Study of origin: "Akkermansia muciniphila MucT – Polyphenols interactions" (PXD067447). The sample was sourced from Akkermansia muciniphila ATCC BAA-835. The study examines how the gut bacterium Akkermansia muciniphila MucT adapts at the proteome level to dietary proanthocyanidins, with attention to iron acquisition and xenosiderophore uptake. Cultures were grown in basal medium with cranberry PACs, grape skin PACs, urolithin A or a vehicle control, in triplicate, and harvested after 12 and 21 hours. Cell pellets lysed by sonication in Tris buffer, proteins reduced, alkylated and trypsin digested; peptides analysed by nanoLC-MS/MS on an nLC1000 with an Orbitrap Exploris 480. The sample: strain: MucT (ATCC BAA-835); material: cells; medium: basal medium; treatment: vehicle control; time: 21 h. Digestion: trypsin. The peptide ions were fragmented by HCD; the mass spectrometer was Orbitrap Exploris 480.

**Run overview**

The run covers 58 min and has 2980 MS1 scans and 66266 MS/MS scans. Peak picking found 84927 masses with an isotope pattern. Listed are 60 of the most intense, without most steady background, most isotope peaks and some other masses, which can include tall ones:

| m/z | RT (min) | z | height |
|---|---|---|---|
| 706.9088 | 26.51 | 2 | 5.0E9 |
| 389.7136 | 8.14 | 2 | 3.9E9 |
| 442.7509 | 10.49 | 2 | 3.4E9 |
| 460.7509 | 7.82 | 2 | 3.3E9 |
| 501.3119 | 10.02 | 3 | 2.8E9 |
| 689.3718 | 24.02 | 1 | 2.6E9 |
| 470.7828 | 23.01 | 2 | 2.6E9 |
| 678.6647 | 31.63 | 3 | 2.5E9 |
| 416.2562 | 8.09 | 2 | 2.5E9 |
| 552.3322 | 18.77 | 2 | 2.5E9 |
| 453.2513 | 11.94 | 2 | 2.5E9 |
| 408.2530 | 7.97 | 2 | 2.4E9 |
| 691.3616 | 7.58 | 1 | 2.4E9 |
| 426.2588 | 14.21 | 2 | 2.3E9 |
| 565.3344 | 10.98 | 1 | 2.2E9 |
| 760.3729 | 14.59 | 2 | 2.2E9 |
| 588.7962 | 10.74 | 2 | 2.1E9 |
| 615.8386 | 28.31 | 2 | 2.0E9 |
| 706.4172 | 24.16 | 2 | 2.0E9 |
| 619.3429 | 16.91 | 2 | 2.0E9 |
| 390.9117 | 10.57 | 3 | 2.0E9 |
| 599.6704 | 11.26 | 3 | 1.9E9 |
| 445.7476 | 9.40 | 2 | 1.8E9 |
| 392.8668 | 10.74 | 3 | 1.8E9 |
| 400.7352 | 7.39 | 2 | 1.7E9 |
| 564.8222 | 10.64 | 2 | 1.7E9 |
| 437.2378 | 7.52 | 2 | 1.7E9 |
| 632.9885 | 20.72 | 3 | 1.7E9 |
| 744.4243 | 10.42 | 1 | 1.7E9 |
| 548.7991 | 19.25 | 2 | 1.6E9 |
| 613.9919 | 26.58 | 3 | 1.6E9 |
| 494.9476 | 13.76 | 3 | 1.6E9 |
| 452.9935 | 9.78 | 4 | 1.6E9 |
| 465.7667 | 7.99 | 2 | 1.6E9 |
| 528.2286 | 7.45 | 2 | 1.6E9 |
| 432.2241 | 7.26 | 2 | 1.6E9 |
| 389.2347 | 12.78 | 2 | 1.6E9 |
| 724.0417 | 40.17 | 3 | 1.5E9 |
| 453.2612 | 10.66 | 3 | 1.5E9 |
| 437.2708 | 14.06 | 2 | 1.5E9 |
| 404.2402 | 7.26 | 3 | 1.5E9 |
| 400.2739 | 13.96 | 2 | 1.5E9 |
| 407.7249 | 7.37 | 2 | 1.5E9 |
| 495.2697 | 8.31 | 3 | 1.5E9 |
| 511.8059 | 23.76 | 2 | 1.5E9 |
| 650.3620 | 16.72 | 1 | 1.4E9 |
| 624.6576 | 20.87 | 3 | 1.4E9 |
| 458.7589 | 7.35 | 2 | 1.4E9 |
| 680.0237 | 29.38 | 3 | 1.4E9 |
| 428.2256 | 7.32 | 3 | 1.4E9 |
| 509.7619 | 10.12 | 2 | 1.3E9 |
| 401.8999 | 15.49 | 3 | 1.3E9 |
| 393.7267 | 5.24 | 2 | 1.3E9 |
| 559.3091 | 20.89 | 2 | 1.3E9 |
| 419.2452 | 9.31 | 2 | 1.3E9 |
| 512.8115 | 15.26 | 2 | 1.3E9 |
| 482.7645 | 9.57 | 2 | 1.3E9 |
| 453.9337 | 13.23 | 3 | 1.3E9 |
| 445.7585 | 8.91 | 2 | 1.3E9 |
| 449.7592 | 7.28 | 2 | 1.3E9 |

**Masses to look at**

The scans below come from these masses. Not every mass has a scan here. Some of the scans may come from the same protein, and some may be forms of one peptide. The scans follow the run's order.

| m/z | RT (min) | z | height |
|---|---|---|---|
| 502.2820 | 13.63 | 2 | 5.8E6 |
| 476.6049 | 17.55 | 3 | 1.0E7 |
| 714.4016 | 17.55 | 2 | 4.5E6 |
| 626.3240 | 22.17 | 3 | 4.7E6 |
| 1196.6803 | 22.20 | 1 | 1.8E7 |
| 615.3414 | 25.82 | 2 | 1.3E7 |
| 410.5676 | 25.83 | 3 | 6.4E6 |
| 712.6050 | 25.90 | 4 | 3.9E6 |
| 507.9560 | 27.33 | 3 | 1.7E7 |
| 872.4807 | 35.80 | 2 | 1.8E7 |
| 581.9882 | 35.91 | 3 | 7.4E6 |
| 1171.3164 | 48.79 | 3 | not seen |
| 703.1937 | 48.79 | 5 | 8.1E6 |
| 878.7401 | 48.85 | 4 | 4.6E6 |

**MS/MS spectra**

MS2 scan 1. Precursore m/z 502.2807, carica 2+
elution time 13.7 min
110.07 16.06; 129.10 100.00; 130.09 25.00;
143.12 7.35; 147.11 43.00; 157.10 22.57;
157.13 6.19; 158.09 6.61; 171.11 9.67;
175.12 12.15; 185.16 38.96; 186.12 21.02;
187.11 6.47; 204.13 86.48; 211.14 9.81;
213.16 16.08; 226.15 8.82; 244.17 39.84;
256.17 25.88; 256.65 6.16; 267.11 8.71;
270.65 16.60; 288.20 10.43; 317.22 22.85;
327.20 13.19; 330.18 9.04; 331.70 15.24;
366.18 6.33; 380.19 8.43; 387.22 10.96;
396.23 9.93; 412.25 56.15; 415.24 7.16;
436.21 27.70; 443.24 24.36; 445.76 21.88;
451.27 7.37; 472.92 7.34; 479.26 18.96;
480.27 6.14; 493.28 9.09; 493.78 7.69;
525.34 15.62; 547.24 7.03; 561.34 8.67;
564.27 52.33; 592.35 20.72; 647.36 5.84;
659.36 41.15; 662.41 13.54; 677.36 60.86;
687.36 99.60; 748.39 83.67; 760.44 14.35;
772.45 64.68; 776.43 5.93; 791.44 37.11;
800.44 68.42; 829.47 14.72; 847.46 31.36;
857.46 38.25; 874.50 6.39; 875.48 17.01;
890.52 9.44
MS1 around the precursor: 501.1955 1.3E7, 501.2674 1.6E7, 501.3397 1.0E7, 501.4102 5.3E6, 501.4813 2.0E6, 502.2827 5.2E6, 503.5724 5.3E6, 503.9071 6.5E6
Top hit: GVVALQSSSR
Certainty: 0.99
Next best: none
Assigned peaks:
* 129.10 = a2
* 748.39 = y7
* 677.36 = y6
* 412.25 = internal VALQ
* 564.27 = y5
* 847.46 = y8
* 436.21 = y4
* 256.17 = b3
* 157.10 = b2
* 327.20 = b4
* 175.12 = y1
* 547.24 = y5-NH3
* 158.09 = y1-NH3
Likely also present: ARNTPFLGK (2+, m/z 502.29): y1 147.11, y2 204.13, y3 317.22, b4 443.24, b6 687.36, y7 776.43, b7 800.44, b8 857.46

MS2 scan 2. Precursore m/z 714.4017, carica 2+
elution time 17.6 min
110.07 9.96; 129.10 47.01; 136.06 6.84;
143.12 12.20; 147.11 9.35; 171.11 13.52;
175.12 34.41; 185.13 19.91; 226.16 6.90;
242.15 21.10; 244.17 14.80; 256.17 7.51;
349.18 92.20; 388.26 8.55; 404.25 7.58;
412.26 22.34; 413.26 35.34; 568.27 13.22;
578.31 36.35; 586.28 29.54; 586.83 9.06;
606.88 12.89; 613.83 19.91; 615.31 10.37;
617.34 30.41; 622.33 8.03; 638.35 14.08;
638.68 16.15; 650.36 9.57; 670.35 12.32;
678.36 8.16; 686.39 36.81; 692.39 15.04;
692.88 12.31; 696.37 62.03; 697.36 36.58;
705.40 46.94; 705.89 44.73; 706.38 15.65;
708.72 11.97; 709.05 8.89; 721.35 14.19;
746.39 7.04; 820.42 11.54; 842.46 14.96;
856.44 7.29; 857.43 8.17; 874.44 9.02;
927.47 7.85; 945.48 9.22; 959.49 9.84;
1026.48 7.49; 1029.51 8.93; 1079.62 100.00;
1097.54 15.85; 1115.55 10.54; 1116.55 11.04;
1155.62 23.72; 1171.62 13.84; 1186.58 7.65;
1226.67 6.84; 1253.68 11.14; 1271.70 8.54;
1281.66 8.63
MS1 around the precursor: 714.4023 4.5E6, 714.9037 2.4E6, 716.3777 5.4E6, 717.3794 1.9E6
Top hit: LAAPVRVTGVDSSR
Certainty: 0.90
Next best: none
Assigned peaks:
* 1079.62 = b11
* 349.18 = y3
* 705.40 = precursor-H2O++
* 705.89 = precursor-NH3++
* 578.31 = y11-NH3++
* 175.12 = y1
* 1155.62 = y11-NH3
* 185.13 = b2
* 613.83 = y12-NH3++
* 721.35 = y7
* 820.42 = y8
* 1253.68 = b13
* 959.49 = y9-NH3
* 586.83 = y11++
* 256.17 = b3

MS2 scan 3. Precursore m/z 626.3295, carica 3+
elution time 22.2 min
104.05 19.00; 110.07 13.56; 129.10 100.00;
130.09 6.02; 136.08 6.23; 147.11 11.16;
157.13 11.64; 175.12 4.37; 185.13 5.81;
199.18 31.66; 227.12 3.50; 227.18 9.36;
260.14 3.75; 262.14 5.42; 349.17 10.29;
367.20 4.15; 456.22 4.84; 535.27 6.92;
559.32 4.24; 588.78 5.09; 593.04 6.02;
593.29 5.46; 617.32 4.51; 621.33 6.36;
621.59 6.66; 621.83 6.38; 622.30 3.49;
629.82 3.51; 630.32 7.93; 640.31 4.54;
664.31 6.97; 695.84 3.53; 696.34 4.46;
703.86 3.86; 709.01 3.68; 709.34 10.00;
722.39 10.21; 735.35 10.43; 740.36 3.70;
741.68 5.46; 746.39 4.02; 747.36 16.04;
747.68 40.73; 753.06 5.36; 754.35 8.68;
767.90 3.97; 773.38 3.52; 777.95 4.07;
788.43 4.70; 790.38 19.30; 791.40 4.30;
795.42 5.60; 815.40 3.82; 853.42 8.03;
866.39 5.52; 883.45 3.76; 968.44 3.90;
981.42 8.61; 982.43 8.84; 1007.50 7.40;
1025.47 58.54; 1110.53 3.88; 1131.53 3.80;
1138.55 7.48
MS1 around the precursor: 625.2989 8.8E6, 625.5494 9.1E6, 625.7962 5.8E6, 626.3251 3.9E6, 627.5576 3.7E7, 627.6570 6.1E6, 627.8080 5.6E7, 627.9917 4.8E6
Top hit: NDLKEQAEVKYAAEIR
Certainty: 0.75
Next best: none
Assigned peaks:
* 722.39 = y6
* 1138.55 = b10-NH3
* 136.08 = imm Y
* 175.12 = y1
* 559.32 = y5
* 767.90 = y13++
* 703.86 = y12++

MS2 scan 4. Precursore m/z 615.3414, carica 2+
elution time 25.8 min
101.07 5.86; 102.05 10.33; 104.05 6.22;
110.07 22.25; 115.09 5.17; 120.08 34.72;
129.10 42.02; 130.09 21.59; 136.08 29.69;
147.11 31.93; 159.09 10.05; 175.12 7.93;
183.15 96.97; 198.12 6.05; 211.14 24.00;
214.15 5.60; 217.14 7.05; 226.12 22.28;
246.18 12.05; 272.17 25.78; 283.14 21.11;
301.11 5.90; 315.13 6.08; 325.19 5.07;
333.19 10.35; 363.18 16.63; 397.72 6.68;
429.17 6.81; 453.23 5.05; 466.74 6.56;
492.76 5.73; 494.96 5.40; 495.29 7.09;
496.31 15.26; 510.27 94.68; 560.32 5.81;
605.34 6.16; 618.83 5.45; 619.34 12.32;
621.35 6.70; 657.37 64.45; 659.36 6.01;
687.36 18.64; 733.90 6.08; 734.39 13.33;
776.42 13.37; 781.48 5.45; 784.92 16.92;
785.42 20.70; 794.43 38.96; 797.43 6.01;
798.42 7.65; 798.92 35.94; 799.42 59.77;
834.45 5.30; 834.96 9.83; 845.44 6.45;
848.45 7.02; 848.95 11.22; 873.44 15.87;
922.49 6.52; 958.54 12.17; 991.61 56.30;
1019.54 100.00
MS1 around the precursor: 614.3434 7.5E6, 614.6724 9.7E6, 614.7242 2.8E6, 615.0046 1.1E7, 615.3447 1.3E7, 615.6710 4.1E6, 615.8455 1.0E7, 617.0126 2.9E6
Top hit: PIPQHPNLWK
Certainty: 0.99
Next best: none
Assigned peaks:
* 1019.54 = y8
* 183.15 = a2
* 510.27 = y8++
* 657.37 = y5
* 129.10 = y1-H2O
* 794.43 = y6
* 147.11 = y1
* 211.14 = b2
* 226.12 = internal PQ
* 110.07 = imm H
* 130.09 = y1-NH3
* 687.36 = internal PQHPNL
* 363.18 = internal PQH
* 333.19 = y2
* 159.09 = imm W
* 397.72 = y6++
* 922.49 = y7
* 198.12 = internal PQ-CO
* 101.07 = imm Q
* 560.32 = y4
* 325.19 = internal PNL
* 453.23 = y7-NH3++

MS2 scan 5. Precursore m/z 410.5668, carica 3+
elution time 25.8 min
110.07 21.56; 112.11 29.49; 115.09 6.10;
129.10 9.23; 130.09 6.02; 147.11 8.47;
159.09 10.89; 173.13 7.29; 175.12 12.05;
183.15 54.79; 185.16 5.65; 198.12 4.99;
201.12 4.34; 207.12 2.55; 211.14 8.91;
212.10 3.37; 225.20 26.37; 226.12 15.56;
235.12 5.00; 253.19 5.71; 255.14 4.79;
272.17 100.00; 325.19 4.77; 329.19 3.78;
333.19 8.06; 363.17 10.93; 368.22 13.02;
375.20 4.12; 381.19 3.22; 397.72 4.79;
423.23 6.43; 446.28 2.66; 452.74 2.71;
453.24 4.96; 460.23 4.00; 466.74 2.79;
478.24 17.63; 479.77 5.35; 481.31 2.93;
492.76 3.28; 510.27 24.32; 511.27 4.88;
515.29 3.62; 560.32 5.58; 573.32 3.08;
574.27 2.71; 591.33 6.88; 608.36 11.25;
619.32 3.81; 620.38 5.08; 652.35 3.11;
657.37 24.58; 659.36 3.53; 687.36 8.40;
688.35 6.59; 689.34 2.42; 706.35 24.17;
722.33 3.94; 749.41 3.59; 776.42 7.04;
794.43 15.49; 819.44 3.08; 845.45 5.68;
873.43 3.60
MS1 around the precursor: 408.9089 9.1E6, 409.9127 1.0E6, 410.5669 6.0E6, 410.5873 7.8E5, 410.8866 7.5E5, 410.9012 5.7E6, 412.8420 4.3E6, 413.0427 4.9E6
Same neutral mass as scan 4, at another charge and at about the same time. The peaks in common include that scan's b2, y1, y2, y4, y5, y6, y6++ and y8++.
Top hit: PIPQHPNLWK
Certainty: 0.99
Next best: none
Assigned peaks:
* 183.15 = a2
* 657.37 = y5
* 510.27 = y8++
* 110.07 = imm H
* 794.43 = y6
* 159.09 = imm W
* 129.10 = y1-H2O
* 211.14 = b2
* 147.11 = y1
* 687.36 = internal PQHPNL
* 333.19 = y2
* 130.09 = y1-NH3
* 560.32 = y4
* 453.24 = y7-NH3++
* 511.27 = internal PNLW
* 397.72 = y6++
* 325.19 = internal PNL
* 460.23 = internal PQHP
* 329.19 = y5++
* 573.32 = b5
* 574.27 = internal PQHPN
* 446.28 = y3

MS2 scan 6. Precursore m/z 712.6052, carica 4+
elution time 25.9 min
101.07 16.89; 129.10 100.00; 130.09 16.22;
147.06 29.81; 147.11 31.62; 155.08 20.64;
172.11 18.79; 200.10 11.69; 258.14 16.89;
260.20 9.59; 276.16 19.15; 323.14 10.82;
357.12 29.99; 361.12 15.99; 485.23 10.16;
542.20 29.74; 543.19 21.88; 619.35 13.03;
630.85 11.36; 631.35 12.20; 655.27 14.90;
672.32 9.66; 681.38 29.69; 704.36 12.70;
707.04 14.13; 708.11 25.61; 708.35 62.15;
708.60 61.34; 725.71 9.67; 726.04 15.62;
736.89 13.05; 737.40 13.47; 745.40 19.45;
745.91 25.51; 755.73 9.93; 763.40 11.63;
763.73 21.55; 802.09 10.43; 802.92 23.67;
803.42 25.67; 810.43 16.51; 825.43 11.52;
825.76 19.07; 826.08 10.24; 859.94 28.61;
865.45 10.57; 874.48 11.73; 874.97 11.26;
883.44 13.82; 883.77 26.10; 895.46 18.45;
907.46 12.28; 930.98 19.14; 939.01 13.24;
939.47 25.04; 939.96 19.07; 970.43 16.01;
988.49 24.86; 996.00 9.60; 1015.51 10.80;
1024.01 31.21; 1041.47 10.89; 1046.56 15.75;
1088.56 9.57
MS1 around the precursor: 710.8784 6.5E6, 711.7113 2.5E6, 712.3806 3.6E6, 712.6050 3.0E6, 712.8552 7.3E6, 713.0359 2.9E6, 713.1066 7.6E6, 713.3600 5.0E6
Top hit: QAC(pam)ADLKADAANDQTTLAERAPFVEK
Certainty: 0.70
Next best: none
Assigned peaks:
* 129.10 = y1-H2O
* 708.35 = precursor-NH3++++
* 708.60 = precursor-NH3++++ M+1
* 147.11 = y1
* 1024.01 = y19++
* 357.12 = b3-NH3
* 542.20 = b5-H2O
* 681.38 = y12++
* 859.94 = y15++
* 883.77 = y24+++ M+1
* 803.42 = y14++ M+1
* 745.91 = y13++ M+1
* 988.49 = y18++
* 802.92 = y14++
* 543.19 = b5-NH3
* 763.73 = y21+++ M+1
* 745.40 = y13++
* 276.16 = y2
* 930.98 = y17++
* 172.11 = a2
* 895.46 = y16++
* 258.14 = y2-H2O
* 101.07 = a1
* 130.09 = y1-NH3
* 970.43 = b9-NH3
* 361.12 = internal C(pam)AD
* 1046.56 = y9
* 726.04 = y20+++ M+1
* 883.44 = y24+++
* 737.40 = y13-NH3++ M+1
* 736.89 = y13-NH3++
* 619.35 = y5
* 631.35 = y11++ M+1
* 200.10 = b2
* 763.40 = y21+++
* 630.85 = y11++
* 1041.47 = b10-NH3
* 485.23 = b9-H2O++
* 725.71 = y20+++

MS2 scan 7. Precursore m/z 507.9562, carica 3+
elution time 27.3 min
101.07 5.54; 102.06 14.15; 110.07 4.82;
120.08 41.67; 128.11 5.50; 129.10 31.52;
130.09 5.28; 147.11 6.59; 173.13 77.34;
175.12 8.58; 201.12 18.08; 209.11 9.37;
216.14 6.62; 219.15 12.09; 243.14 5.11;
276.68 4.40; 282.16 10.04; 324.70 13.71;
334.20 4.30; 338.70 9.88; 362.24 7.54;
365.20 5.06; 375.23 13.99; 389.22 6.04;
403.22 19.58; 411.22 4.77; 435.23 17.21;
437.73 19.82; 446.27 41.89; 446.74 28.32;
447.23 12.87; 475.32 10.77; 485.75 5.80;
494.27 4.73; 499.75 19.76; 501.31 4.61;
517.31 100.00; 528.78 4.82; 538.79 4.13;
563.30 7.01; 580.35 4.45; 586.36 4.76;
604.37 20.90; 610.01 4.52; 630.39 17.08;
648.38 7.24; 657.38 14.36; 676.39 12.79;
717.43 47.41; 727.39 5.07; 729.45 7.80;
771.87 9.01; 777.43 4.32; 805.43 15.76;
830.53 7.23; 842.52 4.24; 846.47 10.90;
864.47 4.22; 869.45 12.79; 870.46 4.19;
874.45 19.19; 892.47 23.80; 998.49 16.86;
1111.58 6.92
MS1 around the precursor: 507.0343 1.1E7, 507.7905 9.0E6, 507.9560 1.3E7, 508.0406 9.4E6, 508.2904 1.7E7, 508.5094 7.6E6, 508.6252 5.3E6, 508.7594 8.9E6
Top hit: AHRPTLESIAASIR
Certainty: 0.99
Next best: none
Assigned peaks:
* 517.31 = y5
* 173.13 = internal SI-CO
* 446.27 = y4
* 446.74 = b8++
* 892.47 = b8
* 437.73 = b8-H2O++
* 403.22 = b7++
* 874.45 = b8-H2O
* 201.12 = internal SI
* 630.39 = y6
* 805.43 = b7
* 657.38 = y12++
* 102.06 = imm E
* 375.23 = y3
* 676.39 = b6
* 846.47 = y8
* 282.16 = b5++
* 338.70 = b6++
* 209.11 = b2
* 175.12 = y1
* 563.30 = b5
* 365.20 = b3
* 110.07 = imm H
* 494.27 = b9-H2O++
* 864.47 = a8
* 538.79 = b10++

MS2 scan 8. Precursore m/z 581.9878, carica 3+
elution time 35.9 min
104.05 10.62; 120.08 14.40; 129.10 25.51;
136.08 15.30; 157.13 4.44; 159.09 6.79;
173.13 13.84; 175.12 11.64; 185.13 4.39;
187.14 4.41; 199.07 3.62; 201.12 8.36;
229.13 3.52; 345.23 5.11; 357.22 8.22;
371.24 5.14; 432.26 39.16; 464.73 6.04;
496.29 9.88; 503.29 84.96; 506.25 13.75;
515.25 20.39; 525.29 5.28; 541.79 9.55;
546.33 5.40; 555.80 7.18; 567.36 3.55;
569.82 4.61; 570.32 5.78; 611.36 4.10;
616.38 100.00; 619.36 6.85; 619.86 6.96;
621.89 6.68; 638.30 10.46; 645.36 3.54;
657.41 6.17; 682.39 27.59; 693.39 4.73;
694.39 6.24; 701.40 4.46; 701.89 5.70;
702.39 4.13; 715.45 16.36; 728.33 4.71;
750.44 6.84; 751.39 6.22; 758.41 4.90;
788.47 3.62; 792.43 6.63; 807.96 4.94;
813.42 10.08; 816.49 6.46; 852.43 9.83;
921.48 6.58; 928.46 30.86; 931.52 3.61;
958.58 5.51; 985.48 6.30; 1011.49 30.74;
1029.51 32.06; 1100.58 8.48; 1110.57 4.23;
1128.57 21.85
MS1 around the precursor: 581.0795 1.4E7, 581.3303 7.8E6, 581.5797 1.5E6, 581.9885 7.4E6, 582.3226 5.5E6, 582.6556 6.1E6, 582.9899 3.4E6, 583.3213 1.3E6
Top hit: TVRPLDMDTVIASVAR
Certainty: 0.99
Next best: none
Assigned peaks:
* 616.38 = y6
* 503.29 = y5
* 432.26 = y4
* 1029.51 = b9
* 928.46 = b8
* 1011.49 = b9-H2O
* 682.39 = b6
* 1128.57 = b10
* 515.25 = b9++
* 715.45 = y7
* 173.13 = a2
* 506.25 = b9-H2O++
* 175.12 = y1
* 104.05 = imm M
* 813.42 = b7
* 1100.58 = a10
* 201.12 = b2
* 357.22 = b3
* 816.49 = y8
* 464.73 = b8++
* 345.23 = y3
* 157.13 = internal IA-CO
* 185.13 = internal IA
* 931.52 = y9
* 567.36 = b5
* 229.13 = y2-NH3

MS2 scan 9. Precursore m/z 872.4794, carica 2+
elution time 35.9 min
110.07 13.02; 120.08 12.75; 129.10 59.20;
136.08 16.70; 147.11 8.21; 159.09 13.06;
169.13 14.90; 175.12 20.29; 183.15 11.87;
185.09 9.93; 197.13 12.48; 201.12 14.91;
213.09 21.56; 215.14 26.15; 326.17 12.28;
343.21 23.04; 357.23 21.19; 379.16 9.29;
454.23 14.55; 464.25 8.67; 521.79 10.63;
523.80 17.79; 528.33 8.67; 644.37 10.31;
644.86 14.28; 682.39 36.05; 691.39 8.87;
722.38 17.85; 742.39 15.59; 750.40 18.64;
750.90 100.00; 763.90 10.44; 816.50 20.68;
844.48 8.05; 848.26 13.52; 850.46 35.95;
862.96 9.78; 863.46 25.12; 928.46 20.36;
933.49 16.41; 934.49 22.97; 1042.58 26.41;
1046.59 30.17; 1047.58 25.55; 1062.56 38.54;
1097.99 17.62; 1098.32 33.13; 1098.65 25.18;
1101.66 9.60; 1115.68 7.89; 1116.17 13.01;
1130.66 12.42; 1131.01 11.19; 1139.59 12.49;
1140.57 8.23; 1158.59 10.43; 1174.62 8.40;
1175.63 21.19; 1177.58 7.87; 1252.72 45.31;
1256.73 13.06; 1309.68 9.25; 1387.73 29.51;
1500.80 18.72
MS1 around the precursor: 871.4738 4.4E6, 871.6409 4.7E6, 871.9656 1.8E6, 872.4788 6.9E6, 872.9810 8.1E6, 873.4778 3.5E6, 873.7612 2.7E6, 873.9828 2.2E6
Same neutral mass as scan 8, at another charge and at about the same time. The peaks in common include that scan's b2, b3, b6, b8, y1 and y8.
Top hit: TVRPLDMDTVIASVAR
Certainty: 0.90
Next best: none
Assigned peaks:
* 1062.56 = y10
* 682.39 = b6
* 1387.73 = y13
* 863.46 = precursor-H2O++
* 357.23 = b3
* 816.50 = y8
* 928.46 = b8
* 175.12 = y1
* 201.12 = b2
* 326.17 = internal PLD
* 763.90 = y14-NH3++
* 1177.58 = y11

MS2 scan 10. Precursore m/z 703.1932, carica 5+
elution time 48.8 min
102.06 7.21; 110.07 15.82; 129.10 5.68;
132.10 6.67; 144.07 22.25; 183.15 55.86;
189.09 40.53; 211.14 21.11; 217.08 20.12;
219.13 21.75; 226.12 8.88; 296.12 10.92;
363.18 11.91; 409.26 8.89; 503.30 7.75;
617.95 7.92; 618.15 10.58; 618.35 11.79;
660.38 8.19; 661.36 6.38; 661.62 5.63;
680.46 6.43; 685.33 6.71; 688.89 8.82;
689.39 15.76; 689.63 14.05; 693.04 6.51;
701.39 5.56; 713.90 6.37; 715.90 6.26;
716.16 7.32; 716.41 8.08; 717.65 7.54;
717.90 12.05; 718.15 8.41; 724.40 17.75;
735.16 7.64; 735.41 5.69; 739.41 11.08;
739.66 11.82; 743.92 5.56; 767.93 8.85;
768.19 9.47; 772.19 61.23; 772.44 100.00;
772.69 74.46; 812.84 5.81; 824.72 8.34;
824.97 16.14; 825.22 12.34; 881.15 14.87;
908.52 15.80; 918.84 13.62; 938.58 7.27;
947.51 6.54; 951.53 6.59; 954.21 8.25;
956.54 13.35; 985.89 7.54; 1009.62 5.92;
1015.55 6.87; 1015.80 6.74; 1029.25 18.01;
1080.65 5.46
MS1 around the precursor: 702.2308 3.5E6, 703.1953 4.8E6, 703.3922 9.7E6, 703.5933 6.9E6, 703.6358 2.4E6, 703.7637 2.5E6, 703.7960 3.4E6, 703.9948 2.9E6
Top hit: DTPIPQHPNLWKAHRPTLESIAASIRHLLSI
Certainty: 0.90
Next best: none
Assigned peaks:
* 189.09 = a2
* 219.13 = y2
* 217.08 = b2
* 1029.25 = y27+++
* 110.07 = imm H
* 908.52 = y24+++
* 296.12 = b3-H2O
* 954.21 = y25+++
* 938.58 = y8
* 102.06 = imm E
* 132.10 = y1
* 1009.62 = y9
* 1080.65 = y10

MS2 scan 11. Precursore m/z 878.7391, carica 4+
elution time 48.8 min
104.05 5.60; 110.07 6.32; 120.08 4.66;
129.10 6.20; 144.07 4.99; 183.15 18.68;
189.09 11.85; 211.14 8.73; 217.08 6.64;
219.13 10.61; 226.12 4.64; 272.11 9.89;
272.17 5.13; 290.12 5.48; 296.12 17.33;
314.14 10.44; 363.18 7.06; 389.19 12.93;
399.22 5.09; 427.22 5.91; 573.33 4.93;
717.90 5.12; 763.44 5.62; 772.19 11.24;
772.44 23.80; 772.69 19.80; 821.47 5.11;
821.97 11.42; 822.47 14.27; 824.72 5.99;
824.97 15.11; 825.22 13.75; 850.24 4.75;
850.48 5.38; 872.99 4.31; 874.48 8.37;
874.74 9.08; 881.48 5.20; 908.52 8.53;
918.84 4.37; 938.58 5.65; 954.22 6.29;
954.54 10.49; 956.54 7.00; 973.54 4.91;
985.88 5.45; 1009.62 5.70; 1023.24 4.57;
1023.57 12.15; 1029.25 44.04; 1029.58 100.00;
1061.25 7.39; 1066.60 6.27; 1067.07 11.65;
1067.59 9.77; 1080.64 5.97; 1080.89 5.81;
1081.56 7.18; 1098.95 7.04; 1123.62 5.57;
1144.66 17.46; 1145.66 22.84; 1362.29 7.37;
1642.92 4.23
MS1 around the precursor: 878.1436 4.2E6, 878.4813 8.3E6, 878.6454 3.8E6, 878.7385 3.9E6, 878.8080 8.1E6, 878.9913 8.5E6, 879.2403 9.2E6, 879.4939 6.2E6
The same neutral mass as scan 10, at another charge and at about the same time. Recurring here: scan 10's b2, y2, y8, y9, y10, y24+++ and y27+++.
Top hit: DTPIPQHPNLWKAHRPTLESIAASIRHLLSI
Certainty: 0.90
Next best: none
Assigned peaks:
* 1029.58 = y27+++ M+1
* 1029.25 = y27+++
* 296.12 = b3-H2O
* 824.97 = y29++++ M+1
* 825.22 = y29++++ M+2
* 189.09 = a2
* 219.13 = y2
* 314.14 = b3
* 874.74 = precursor-NH3++++ M+1
* 908.52 = y24+++
* 874.48 = precursor-NH3++++
* 1362.29 = y24++
* 363.18 = internal PQH
* 217.08 = b2
* 110.07 = imm H
* 824.72 = y29++++
* 1080.64 = y10
* 427.22 = b4
* 1009.62 = y9
* 938.58 = y8
* 399.22 = a4

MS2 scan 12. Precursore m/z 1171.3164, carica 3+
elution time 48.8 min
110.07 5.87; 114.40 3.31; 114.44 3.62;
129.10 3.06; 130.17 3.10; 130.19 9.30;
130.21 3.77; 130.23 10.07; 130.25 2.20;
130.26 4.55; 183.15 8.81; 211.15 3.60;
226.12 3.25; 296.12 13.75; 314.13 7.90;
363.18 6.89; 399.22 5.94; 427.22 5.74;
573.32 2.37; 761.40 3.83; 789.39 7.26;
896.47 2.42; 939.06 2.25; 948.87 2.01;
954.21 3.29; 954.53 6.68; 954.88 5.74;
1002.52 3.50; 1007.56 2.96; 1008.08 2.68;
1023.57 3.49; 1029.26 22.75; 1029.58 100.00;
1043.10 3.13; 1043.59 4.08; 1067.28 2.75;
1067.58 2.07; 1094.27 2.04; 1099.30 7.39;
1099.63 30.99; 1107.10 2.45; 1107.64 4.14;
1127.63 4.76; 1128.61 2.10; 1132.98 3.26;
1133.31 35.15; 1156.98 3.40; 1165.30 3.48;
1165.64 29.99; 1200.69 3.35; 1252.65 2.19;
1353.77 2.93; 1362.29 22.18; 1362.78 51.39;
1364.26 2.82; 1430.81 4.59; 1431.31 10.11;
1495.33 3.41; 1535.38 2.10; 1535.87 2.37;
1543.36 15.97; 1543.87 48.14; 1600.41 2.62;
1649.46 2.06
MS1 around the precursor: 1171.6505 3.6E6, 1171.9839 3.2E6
Same neutral mass as scan 11, at another charge and at about the same time. Recurring here: that scan's b3, b4 and y24++.
Top hit: DTPIPQHPNLWKAHRPTLESIAASIRHLLSI
Certainty: 0.90
Next best: none
Assigned peaks:
* 1362.78 = y24++ M+1
* 1543.87 = y27++ M+1
* 1165.64 = precursor-NH3+++
* 1362.29 = y24++
* 1543.36 = y27++
* 296.12 = b3-H2O
* 1431.31 = y25++ M+1
* 314.13 = b3
* 1099.30 = y29+++
* 789.39 = b7
* 363.18 = internal PQH
* 399.22 = a4
* 110.07 = imm H
* 427.22 = b4
* 1430.81 = y25++
* 761.40 = a7
* 1165.30 = precursor-H2O+++
* 1132.98 = y30+++
* 1043.10 = y19++
* 1007.56 = y18++
* 1353.77 = y24-NH3++
* 896.47 = b15++
* 573.32 = internal PIPQH
* 939.06 = y17++

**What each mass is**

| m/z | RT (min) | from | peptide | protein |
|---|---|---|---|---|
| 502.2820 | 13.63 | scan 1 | GVVALQSSSR | SSS sodium solute transporter superfamily (B2UQR7) |
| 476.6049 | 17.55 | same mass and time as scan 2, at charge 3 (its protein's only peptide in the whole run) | LAAPVRVTGVDSSR | Uncharacterized protein (B2UMK5) (rests on one peptide) |
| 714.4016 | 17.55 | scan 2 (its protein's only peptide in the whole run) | LAAPVRVTGVDSSR | Uncharacterized protein (B2UMK5) (rests on one peptide) |
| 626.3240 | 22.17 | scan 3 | NDLKEQAEVKYAAEIR (uncertain) | SSS sodium solute transporter superfamily (B2UQR7), if the peptide is right |
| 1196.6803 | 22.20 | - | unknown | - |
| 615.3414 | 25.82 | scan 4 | PIPQHPNLWK | Transketolase central region (B2UQI4) |
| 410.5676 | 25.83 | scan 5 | PIPQHPNLWK | Transketolase central region (B2UQI4) |
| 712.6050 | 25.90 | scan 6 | QAC(pam)ADLKADAANDQTTLAERAPFVEK (uncertain) | SSS sodium solute transporter superfamily (B2UQR7), if the peptide is right |
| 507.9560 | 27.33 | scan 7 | AHRPTLESIAASIR | Transketolase central region (B2UQI4) |
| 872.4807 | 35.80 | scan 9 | TVRPLDMDTVIASVAR | Transketolase central region (B2UQI4) |
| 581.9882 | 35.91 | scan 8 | TVRPLDMDTVIASVAR | Transketolase central region (B2UQI4) |
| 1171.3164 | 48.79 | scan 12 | DTPIPQHPNLWKAHRPTLESIAASIRHLLSI | Transketolase central region (B2UQI4) |
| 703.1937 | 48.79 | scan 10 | DTPIPQHPNLWKAHRPTLESIAASIRHLLSI | Transketolase central region (B2UQI4) |
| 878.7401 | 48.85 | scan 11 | DTPIPQHPNLWKAHRPTLESIAASIRHLLSI | Transketolase central region (B2UQI4) |

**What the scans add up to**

- Scans 4, 5, 7, 8, 9, 10, 11 and 12: 4 peptides of Transketolase central region (Amuc_0886, B2UQI4). These scans cover residues 236-251 and 294-324 of its 324 residues.